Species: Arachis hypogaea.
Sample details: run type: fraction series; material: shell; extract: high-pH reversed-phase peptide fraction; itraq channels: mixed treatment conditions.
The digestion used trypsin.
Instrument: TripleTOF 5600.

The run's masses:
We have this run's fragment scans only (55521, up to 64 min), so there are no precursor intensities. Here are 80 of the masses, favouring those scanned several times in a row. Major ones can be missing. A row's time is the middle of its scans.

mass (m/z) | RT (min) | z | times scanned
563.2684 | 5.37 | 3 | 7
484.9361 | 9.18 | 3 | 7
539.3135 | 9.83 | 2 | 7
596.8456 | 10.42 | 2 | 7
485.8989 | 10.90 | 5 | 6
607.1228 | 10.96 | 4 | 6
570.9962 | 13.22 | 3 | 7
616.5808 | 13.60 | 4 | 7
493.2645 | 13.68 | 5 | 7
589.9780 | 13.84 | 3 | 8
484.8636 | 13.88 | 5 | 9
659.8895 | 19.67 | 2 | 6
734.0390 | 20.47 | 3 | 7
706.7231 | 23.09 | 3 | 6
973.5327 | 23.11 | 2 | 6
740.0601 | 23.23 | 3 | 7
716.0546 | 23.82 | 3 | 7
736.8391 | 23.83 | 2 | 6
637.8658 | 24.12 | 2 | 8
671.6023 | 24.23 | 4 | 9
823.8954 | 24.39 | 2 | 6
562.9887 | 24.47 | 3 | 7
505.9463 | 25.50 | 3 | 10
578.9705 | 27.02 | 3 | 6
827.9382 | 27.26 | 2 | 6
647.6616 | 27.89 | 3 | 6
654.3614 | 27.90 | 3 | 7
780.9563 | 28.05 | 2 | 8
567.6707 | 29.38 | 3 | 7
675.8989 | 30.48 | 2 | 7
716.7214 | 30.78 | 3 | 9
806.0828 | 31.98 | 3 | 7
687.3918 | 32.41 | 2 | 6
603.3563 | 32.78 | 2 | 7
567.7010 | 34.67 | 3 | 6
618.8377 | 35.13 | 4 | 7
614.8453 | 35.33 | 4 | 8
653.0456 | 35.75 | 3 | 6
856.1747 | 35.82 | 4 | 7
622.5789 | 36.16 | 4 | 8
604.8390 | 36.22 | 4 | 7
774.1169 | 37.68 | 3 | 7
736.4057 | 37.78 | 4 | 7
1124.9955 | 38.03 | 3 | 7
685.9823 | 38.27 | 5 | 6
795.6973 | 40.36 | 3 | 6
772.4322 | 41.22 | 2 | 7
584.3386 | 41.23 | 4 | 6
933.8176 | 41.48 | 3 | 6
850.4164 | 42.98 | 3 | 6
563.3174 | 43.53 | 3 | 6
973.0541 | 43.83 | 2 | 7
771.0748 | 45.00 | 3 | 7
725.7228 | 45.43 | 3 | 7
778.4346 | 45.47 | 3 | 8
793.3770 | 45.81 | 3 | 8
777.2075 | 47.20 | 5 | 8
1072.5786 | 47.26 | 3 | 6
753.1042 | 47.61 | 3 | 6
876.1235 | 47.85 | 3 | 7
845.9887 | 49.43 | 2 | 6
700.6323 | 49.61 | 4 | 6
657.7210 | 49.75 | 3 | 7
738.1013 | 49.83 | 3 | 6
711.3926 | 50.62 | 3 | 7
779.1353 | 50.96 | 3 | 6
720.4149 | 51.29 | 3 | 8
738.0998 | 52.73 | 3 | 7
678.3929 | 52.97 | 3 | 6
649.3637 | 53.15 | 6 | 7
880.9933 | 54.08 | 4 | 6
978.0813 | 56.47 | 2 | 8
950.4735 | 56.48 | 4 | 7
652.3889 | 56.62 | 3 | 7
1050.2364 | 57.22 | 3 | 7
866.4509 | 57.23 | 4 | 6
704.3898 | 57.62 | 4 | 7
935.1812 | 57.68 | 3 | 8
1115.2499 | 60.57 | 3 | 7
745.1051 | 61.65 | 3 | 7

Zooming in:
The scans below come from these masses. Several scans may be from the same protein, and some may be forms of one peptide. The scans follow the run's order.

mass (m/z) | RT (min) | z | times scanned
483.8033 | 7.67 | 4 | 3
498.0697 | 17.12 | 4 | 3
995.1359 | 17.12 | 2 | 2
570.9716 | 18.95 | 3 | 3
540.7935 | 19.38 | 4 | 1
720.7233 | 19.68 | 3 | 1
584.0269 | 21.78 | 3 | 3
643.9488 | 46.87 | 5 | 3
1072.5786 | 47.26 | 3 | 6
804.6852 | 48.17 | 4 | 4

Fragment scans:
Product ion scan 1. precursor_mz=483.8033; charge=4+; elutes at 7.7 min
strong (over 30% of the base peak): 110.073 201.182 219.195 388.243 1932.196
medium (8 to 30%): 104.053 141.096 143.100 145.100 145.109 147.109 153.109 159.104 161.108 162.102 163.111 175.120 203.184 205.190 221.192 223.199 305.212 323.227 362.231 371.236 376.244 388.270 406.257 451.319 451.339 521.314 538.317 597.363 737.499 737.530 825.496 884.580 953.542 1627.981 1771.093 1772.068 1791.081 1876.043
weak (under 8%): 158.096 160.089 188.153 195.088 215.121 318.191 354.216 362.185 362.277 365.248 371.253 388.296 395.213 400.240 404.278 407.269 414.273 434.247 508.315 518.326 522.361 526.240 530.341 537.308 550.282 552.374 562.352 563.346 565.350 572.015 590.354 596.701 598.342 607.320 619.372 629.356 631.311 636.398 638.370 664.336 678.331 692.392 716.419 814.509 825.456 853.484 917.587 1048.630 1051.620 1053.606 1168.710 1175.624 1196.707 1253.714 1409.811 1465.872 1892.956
Possible sequences:
- (itraq8)-K(itraq8)FMNK(itraq8)PVR - highly likely
Ion assignments: {"immonium M": 104.053, "y1": 175.120, "tag ion": 305.212, "y3-NH3": 354.216, "y3": 371.236, "b3(2+)": 508.315, "y7(2+)": 598.342, "b1": 737.499, "b2": 884.580, "y5": 917.587, "y6": 1048.630, "prec": 1932.196}

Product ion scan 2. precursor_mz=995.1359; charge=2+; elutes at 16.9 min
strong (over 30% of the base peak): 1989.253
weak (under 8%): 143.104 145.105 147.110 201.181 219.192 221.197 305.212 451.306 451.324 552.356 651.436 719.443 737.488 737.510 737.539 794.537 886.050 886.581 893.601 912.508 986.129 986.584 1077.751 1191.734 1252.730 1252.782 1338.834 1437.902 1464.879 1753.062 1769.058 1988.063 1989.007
Possible sequences:
- (itraq8)-K(itraq8)GVAINFVTK(itraq8) - highly likely
Ion assignments: {"tag ion": 305.212, "y1": 451.324, "y2": 552.356, "y3": 651.436, "b8(2+)": 719.443, "b1": 737.510, "b2": 794.537, "b3": 893.601, "prec-H2O(2+)": 986.129, "b7": 1338.834, "b8": 1437.902, "prec": 1989.253}

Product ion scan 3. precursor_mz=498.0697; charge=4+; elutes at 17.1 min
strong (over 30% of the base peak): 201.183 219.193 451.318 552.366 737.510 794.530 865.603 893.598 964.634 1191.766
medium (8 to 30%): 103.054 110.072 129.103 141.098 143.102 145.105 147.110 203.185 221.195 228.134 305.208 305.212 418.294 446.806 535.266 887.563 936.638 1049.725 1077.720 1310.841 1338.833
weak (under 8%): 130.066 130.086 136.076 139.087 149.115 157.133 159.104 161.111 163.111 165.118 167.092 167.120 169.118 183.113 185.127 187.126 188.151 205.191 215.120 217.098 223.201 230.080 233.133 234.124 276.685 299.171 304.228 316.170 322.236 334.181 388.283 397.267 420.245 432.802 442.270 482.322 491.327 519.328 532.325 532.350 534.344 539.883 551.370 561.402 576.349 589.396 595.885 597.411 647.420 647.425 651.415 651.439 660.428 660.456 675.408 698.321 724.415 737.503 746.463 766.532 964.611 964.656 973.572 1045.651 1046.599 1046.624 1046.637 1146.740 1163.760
The same neutral mass as scan 2, in a different charge state and at about the same time. Shared peaks include scan 2's b1, b2, b3, b7, y1, y2 and y3.
Possible sequences:
- (itraq8)-K(itraq8)GVAINFVTK(itraq8) - almost certain
Ion assignments: {"internal-AI-CO": 157.133, "internal-AI": 185.127, "internal-IN": 228.134, "y2(2+)": 276.685, "internal-AIN": 299.171, "tag ion": 305.212, "y1": 451.318, "y2": 552.366, "y3": 651.439, "b1": 737.510, "a2": 766.532, "b2": 794.530, "a3": 865.603, "b3": 893.598, "a4": 936.638, "b4": 964.634, "a5": 1049.725, "b5": 1077.720, "a6": 1163.760, "b6": 1191.766, "a7": 1310.841, "b7": 1338.833}

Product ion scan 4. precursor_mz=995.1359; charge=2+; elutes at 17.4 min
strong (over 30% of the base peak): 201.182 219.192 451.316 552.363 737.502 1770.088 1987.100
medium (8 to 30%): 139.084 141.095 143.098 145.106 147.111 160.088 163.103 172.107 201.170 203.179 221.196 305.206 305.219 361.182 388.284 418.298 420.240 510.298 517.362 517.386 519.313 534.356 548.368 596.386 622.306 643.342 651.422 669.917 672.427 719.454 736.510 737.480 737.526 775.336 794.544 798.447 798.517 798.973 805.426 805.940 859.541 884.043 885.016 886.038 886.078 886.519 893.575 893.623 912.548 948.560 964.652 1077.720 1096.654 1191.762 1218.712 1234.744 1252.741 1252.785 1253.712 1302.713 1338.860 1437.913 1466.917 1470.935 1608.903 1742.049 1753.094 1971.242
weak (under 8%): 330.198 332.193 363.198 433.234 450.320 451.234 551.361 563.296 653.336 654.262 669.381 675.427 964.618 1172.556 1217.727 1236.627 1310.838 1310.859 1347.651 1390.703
The same precursor as scan 2 and at about the same time. Shared peaks include scan 2's b1, b2, b7, b8, b8(2+), y1, y2 and y3.
Possible sequences:
- (itraq8)-K(itraq8)GVAINFVTK(itraq8) - almost certain
Ion assignments: {"y1": 451.316, "y2-H2O": 534.356, "y2": 552.363, "b6(2+)": 596.386, "y3": 651.422, "b7(2+)": 669.917, "b8(2+)": 719.454, "b1": 737.502, "b2": 794.544, "y4": 798.517, "y5": 912.548, "b4": 964.652, "b5": 1077.720, "y7": 1096.654, "b6": 1191.762, "y9-H2O": 1234.744, "y9": 1252.741, "a7": 1310.838, "b7": 1338.860, "b8": 1437.913}

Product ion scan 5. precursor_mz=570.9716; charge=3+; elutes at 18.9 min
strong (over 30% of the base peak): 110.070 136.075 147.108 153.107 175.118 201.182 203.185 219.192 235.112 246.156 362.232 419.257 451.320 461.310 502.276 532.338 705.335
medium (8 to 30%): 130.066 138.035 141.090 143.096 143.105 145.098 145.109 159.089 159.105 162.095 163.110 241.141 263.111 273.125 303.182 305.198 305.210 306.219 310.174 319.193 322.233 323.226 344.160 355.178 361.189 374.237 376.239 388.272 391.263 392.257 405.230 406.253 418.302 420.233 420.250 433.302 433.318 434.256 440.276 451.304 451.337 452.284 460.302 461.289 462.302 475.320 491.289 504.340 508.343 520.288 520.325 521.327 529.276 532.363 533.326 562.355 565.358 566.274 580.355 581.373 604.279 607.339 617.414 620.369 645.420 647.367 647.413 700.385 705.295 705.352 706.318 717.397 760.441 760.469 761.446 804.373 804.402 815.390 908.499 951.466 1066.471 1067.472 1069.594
Possible sequences:
- (itraq8)-GVAIN(deam)FVTQDDAR - almost certain
Ion assignments: {"y1": 175.118, "y2": 246.156, "tag ion": 305.210, "y3-NH3": 344.160, "y3": 361.189, "b1": 362.232, "a2": 433.302, "b2": 461.310, "a3": 504.340, "b3": 532.338, "y5": 604.279, "b4": 645.420, "b5": 760.441, "y7": 804.373, "y8": 951.466, "y9": 1066.471, "y9 iso1": 1067.472}

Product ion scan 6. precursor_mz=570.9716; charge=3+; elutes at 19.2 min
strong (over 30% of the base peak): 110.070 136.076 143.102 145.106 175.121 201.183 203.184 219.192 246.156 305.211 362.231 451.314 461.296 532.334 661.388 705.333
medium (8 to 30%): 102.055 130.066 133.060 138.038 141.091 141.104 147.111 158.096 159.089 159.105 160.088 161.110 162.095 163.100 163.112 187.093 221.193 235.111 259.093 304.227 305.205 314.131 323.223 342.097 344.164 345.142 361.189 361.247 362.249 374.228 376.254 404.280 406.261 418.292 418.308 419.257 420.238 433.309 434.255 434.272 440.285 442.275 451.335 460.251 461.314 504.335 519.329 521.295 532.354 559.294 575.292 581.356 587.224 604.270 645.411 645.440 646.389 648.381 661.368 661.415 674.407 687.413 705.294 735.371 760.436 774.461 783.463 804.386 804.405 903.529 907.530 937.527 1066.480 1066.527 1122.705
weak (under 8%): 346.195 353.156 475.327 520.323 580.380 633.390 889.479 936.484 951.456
The same precursor as scan 5 and at about the same time. Recurring here: scan 5's b5, y1, y2, y3, y5, y7, y8 and y9.
Possible sequences:
- (itraq8)-GVAIN(deam)FVTQDDAR - almost certain
Ion assignments: {"y1": 175.121, "y2": 246.156, "tag ion": 305.211, "internal-TQD": 345.142, "y6(2+)": 353.156, "y3": 361.189, "b1": 362.231, "a2": 433.309, "b2": 461.296, "a3": 504.335, "b3": 532.334, "y5": 604.270, "b4": 645.411, "b5": 760.436, "y7": 804.386, "b6": 907.530, "y8": 951.456, "y9": 1066.480}

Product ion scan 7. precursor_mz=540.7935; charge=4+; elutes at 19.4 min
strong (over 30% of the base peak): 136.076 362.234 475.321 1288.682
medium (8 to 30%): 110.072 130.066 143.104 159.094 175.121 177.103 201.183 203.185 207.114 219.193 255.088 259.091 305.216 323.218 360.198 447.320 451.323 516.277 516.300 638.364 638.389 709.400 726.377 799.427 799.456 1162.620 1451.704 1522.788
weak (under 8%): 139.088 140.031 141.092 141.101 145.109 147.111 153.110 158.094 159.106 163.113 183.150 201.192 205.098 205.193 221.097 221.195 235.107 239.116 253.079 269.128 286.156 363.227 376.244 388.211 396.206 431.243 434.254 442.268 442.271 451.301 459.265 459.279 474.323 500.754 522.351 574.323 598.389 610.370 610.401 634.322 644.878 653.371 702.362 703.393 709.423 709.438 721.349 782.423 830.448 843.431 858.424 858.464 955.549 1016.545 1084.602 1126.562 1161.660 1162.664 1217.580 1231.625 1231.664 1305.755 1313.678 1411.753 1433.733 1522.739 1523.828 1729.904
Possible sequences:
- (itraq8)-GIYAYGFERPSAIQQR - almost certain
Ion assignments: {"immonium Y": 136.076, "y1-NH3": 158.094, "y1": 175.121, "internal-GF-CO": 177.103, "internal-GF": 205.098, "internal-YA-CO": 207.114, "internal-YA": 235.107, "y2-NH3": 286.156, "tag ion": 305.216, "b1": 362.234, "y3": 431.243, "a2": 447.320, "b2": 475.321, "a3": 610.401, "b3": 638.389, "b4": 709.423, "y12(2+)": 726.377, "y7-NH3": 782.423, "y7": 799.456, "y14(2+)": 843.431, "y8": 955.549, "y9": 1084.602, "y10": 1231.664, "y11": 1288.682, "y12-H2O": 1433.733, "y13": 1522.788, "b13": 1729.904}

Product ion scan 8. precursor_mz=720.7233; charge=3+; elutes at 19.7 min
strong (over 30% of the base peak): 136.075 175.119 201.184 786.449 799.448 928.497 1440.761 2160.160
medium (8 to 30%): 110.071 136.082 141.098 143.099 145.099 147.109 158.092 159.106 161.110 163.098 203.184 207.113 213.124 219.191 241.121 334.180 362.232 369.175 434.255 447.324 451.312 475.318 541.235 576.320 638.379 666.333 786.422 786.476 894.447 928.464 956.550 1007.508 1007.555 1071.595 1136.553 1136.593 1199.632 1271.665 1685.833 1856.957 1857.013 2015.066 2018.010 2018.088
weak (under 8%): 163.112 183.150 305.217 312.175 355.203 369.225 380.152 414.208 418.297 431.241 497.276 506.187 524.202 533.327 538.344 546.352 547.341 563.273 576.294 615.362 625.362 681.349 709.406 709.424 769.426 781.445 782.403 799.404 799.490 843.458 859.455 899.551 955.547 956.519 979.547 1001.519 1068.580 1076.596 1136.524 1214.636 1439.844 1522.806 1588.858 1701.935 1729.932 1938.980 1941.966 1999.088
The same neutral mass as scan 7, at another charge and at about the same time. Shared peaks include that scan's b3, b4, b13, y1, y3, y7, y8 and y13.
Possible sequences:
- (itraq8)-GIYAYGFERPSAIQQR - almost certain
Ion assignments: {"immonium Y": 136.075, "y1-NH3": 158.092, "y1": 175.119, "b1": 362.232, "y3-NH3": 414.208, "y3": 431.241, "a2": 447.324, "b2": 475.318, "internal-PSAIQ": 497.276, "y5": 615.362, "b3": 638.379, "b9(2+)": 681.349, "b4": 709.424, "y7-H2O": 781.445, "y7-NH3": 782.403, "y7": 799.448, "y8": 955.547, "y10-NH3": 1214.636, "y11-NH3": 1271.665, "b10-H2O": 1440.761, "y13": 1522.806, "y14": 1685.833, "a13": 1701.935, "b13": 1729.932, "prec": 2160.160}

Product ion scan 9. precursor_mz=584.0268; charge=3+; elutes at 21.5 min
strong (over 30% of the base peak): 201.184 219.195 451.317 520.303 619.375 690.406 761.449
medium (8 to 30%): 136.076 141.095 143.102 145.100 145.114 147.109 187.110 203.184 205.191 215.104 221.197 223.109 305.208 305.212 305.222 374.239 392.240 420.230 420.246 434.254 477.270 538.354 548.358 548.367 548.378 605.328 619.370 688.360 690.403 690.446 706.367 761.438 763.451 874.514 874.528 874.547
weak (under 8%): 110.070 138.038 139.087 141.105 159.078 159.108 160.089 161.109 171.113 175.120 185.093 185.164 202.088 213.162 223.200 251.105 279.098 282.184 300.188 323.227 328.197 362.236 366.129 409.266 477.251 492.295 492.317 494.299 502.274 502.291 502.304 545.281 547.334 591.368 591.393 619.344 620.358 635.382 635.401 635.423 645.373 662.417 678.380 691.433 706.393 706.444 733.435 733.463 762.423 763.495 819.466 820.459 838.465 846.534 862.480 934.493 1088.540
Possible sequences:
- (itraq8)-SQVAALIGASPK(itraq8) - almost certain
Ion assignments: {"tag ion": 305.212, "b1": 392.240, "y1": 451.317, "b2-H2O": 502.291, "b2": 520.303, "y2": 548.367, "a3": 591.368, "b3": 619.370, "y3": 635.401, "b4": 690.406, "y4": 706.444, "b5": 761.449, "y5": 763.451, "a6": 846.534, "b6": 874.528}

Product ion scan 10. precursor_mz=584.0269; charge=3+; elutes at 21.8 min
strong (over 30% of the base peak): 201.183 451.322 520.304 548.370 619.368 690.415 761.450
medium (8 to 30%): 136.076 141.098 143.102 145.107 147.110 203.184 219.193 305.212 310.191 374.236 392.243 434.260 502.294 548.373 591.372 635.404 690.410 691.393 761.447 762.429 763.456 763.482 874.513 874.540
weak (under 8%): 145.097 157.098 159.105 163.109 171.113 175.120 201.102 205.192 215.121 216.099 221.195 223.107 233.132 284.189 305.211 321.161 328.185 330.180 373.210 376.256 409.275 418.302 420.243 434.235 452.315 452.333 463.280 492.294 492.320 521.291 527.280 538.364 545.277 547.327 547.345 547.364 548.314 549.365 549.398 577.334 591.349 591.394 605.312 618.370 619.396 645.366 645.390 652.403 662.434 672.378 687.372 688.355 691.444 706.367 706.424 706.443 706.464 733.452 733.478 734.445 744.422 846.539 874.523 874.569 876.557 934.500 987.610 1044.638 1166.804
Same precursor as scan 9 and at about the same time. Shared peaks include scan 9's b4, b5, b6, y1, y2, y3, y4 and y5.
Possible sequences:
- (itraq8)-SQVAALIGASPK(itraq8) - almost certain
Ion assignments: {"internal-GAS": 216.099, "tag ion": 305.212, "b1": 392.243, "y1": 451.322, "b2-H2O": 502.294, "b2": 520.304, "y2": 548.370, "a3": 591.372, "y3-NH3": 618.370, "b3": 619.368, "y3": 635.404, "b4": 690.410, "y4": 706.443, "a5": 733.452, "b5-NH3": 744.422, "b5": 761.447, "y5": 763.456, "a6": 846.539, "b6": 874.523, "y6": 876.557, "b7": 987.610, "b8": 1044.638}

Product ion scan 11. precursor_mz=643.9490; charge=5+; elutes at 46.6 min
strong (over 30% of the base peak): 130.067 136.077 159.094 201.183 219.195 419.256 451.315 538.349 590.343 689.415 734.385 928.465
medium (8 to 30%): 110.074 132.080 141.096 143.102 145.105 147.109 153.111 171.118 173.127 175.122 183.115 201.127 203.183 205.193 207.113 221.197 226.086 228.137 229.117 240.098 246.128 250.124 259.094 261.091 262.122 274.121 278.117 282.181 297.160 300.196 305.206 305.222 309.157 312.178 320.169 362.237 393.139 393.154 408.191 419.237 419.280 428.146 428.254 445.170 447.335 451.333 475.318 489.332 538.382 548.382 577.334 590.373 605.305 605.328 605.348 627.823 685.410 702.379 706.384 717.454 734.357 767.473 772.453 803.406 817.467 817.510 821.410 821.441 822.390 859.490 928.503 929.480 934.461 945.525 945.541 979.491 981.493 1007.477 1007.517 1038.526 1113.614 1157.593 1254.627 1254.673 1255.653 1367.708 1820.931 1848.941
Possible sequences:
- (itraq8)-GIDVQQVSLVINYDLPTQPENYLHR - almost certain
Ion assignments: {"immonium H": 110.074, "immonium Y": 136.077, "y2": 312.178, "b1": 362.237, "internal-NYD": 393.139, "internal-QVSL": 428.254, "b2": 475.318, "b3": 590.343, "y10(2+)": 627.823, "b4": 689.415, "y5": 702.379, "b5": 817.467, "y7": 928.465, "b6-NH3": 928.503, "b6": 945.525, "y8-H2O": 1038.526, "b8-H2O": 1113.614, "y9": 1157.593, "y10": 1254.627, "y21-NH3(2+)": 1255.653, "y11": 1367.708}

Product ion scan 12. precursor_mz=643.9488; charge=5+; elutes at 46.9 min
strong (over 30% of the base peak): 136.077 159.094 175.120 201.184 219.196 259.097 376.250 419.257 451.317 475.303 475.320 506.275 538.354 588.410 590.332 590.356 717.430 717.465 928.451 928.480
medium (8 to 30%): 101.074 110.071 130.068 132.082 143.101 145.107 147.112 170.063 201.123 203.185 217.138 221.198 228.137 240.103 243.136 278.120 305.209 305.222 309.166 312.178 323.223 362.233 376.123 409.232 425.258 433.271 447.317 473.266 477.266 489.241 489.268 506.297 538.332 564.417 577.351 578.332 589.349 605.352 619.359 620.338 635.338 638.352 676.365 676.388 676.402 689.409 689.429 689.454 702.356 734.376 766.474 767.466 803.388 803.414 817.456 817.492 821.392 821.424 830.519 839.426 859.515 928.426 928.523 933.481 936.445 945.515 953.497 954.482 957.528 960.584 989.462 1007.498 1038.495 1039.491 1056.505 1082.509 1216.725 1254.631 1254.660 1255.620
Same precursor as scan 11 and at about the same time. Shared peaks include scan 11's b2, b3, b4, b5, b6, y2, y7 and y10.
Possible sequences:
- (itraq8)-GIDVQQVSLVINYDLPTQPENYLHR - almost certain
Ion assignments: {"immonium H": 110.071, "immonium Y": 136.077, "y1": 175.120, "tag ion": 305.209, "y2": 312.178, "b1": 362.233, "y3": 425.258, "a2": 447.317, "b2": 475.320, "b3": 590.356, "b4": 689.409, "y5": 702.356, "b5": 817.456, "y7": 928.451, "b6-NH3": 928.480, "b6": 945.515, "y8-H2O": 1038.495, "y8-NH3": 1039.491, "y8": 1056.505, "y10": 1254.631, "y21-NH3(2+)": 1255.620}

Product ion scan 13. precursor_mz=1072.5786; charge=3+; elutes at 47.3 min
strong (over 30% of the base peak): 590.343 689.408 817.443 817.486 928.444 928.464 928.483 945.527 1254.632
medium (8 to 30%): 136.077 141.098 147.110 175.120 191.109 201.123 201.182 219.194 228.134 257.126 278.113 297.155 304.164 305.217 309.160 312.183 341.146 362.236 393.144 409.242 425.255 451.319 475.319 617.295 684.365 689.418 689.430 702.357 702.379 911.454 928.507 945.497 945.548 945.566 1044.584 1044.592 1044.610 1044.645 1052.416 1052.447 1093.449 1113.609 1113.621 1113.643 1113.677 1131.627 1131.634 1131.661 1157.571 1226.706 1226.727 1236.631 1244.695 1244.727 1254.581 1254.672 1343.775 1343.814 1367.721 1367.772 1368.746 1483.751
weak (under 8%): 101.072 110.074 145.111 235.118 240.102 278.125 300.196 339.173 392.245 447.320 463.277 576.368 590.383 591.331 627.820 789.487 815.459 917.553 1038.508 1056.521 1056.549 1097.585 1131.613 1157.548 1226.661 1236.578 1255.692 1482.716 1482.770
Same neutral mass as scan 11, at another charge. Recurring here: scan 11's b5, b6, y2, y7, y9, y10, y10(2+) and y11.
Possible sequences:
- (itraq8)-GIDVQQVSLVINYDLPTQPENYLHR - almost certain
Ion assignments: {"immonium Q": 101.072, "immonium Y": 136.077, "y1": 175.120, "internal-SL": 201.123, "internal-VQ": 228.134, "internal-QQ": 257.126, "internal-NY": 278.113, "y2": 312.183, "internal-PEN": 341.146, "b1": 362.236, "internal-NYD": 393.144, "y3": 425.255, "a2": 447.320, "b2": 475.319, "b3": 590.343, "internal-PENYL": 617.295, "y10(2+)": 627.820, "y11(2+)": 684.365, "b4": 689.418, "y5": 702.357, "b5": 817.486, "y7-NH3": 911.454, "y15-NH3(2+)": 928.444, "y7": 928.464, "b6-NH3": 928.507, "b6": 945.527, "y8-H2O": 1038.508, "b7": 1044.592, "y8": 1056.521, "b8-H2O": 1113.621, "b8": 1131.634, "y9": 1157.571, "b9-H2O": 1226.706, "y10-H2O": 1236.631, "b9": 1244.727, "y10": 1254.632, "b10": 1343.775, "y11": 1367.721, "y12": 1482.716}

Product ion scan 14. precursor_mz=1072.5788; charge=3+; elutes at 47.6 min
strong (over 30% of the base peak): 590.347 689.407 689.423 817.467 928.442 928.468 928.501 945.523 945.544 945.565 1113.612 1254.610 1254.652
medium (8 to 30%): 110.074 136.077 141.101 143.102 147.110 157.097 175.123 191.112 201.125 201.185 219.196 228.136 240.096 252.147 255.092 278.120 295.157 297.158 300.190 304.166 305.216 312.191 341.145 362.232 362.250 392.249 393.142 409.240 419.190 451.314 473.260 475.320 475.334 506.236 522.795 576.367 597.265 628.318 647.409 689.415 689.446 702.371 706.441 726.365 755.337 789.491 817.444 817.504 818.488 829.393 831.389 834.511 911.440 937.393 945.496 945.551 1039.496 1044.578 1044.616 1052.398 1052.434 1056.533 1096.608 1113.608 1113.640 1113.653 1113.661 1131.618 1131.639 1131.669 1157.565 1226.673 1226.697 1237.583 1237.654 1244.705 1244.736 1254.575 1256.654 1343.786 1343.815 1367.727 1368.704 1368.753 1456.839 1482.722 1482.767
Same precursor as scan 13 and at about the same time. Shared peaks include scan 13's b10, y5, y7, y8, y9, y10, y11 and y12.
Possible sequences:
- (itraq8)-GIDVQQVSLVINYDLPTQPENYLHR - almost certain
Ion assignments: {"immonium H": 110.074, "immonium Y": 136.077, "y2-NH3": 295.157, "internal-VSL": 300.190, "internal-LPT": 312.191, "internal-PEN": 341.145, "b1": 362.232, "internal-NYD": 393.142, "b2": 475.320, "b3": 590.347, "b4": 689.415, "y5": 702.371, "b5": 817.467, "y7-NH3": 911.440, "y15-NH3(2+)": 928.442, "y7": 928.468, "b6-NH3": 928.501, "b6": 945.523, "y8-NH3": 1039.496, "b7": 1044.616, "y8": 1056.533, "b8-H2O": 1113.612, "b8": 1131.639, "y9": 1157.565, "b9-H2O": 1226.697, "y10-NH3": 1237.583, "b9": 1244.705, "y10": 1254.610, "b10": 1343.786, "y11": 1367.727, "y12": 1482.722}

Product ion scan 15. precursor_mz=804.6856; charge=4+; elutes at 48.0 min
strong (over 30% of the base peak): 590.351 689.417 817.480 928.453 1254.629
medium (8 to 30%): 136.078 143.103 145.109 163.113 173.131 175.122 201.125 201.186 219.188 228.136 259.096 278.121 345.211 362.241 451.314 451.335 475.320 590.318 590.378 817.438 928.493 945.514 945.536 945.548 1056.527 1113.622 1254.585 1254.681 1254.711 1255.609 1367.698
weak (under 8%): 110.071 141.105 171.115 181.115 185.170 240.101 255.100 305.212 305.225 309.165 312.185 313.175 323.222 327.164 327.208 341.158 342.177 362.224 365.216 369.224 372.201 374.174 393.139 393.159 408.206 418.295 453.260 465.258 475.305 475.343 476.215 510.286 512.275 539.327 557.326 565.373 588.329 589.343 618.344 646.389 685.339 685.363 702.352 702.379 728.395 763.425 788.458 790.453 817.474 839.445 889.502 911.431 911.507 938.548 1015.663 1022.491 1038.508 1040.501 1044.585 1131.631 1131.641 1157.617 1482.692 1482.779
The same neutral mass as scan 13, at another charge. Recurring here: scan 13's b7, b8, y1, y2, y7, y8, y10 and y11.
Possible sequences:
- (itraq8)-GIDVQQVSLVINYDLPTQPENYLHR - almost certain
Ion assignments: {"immonium H": 110.071, "immonium Y": 136.078, "internal-SL-CO": 173.131, "y1": 175.122, "internal-SL": 201.125, "internal-VQ": 228.136, "tag ion": 305.212, "y2": 312.185, "b1": 362.241, "b2": 475.320, "y4": 588.329, "b3": 590.351, "y5-NH3": 685.339, "b4": 689.417, "y5": 702.379, "b5": 817.474, "y7-NH3": 911.431, "y7": 928.453, "b6-NH3": 928.493, "b6": 945.536, "y8-H2O": 1038.508, "b7": 1044.585, "y8": 1056.527, "b8-H2O": 1113.622, "b8": 1131.631, "y10": 1254.629, "y11": 1367.698}

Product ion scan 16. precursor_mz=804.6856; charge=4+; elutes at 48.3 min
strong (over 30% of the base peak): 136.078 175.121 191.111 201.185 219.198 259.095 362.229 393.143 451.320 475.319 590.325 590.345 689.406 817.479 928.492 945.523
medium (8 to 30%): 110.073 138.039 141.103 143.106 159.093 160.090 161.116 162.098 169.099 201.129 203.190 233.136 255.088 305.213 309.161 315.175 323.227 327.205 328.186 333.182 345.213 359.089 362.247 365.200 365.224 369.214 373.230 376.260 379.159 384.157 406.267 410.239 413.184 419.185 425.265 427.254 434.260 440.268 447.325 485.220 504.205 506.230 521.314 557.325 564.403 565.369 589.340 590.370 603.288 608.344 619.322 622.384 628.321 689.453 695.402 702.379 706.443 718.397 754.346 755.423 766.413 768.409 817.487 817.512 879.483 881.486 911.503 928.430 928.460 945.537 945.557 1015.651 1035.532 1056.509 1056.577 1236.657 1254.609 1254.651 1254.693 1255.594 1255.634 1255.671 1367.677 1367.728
The same precursor as scan 15 and at about the same time. Shared peaks include scan 15's b5, b6, y1, y5, y7, y8, y10 and y11.
Possible sequences:
- (itraq8)-GIDVQQVSLVINYDLPTQPENYLHR - almost certain
Ion assignments: {"immonium H": 110.073, "immonium Y": 136.078, "y1": 175.121, "tag ion": 305.213, "internal-VIN": 327.205, "internal-IDV": 328.186, "b1": 362.229, "internal-NYD": 393.143, "y3": 425.265, "a2": 447.325, "b2": 475.319, "b3": 590.345, "b4": 689.406, "y5": 702.379, "b5": 817.479, "y7": 928.460, "b6-NH3": 928.492, "b6": 945.537, "y8": 1056.509, "y10": 1254.609, "y21-NH3(2+)": 1255.634, "y11": 1367.728}

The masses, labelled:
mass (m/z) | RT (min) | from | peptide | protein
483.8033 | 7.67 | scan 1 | (itraq8)-K(itraq8)FMNK(itraq8)PVR | RNA helicase (A0A445CFQ1)
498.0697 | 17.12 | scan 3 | (itraq8)-K(itraq8)GVAINFVTK(itraq8) | RNA helicase (A0A445CFQ1)
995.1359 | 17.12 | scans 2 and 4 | (itraq8)-K(itraq8)GVAINFVTK(itraq8) | RNA helicase (A0A445CFQ1)
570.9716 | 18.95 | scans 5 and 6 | (itraq8)-GVAIN(deam)FVTQDDAR | a variant or close relative of RNA helicase (A0A445CFQ1)
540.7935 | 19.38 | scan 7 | (itraq8)-GIYAYGFERPSAIQQR | a variant or close relative of RNA helicase (A0A445CFQ1)
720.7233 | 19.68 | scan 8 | (itraq8)-GIYAYGFERPSAIQQR | a variant or close relative of RNA helicase (A0A445CFQ1)
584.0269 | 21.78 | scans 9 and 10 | (itraq8)-SQVAALIGASPK(itraq8) | Aminotransferase class V domain-containing protein (A0A444ZAT5)
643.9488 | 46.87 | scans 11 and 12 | (itraq8)-GIDVQQVSLVINYDLPTQPENYLHR | RNA helicase (A0A445CFQ1)
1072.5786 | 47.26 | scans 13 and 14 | (itraq8)-GIDVQQVSLVINYDLPTQPENYLHR | RNA helicase (A0A445CFQ1)
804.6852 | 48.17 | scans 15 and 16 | (itraq8)-GIDVQQVSLVINYDLPTQPENYLHR | RNA helicase (A0A445CFQ1)

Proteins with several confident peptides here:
- Scans 1, 2, 3, 4, 5, 6, 7, 8, 11, 12, 13, 14, 15 and 16: 5 peptides of RNA helicase (Ahy_A07g036260, A0A445CFQ1) or of its close relatives.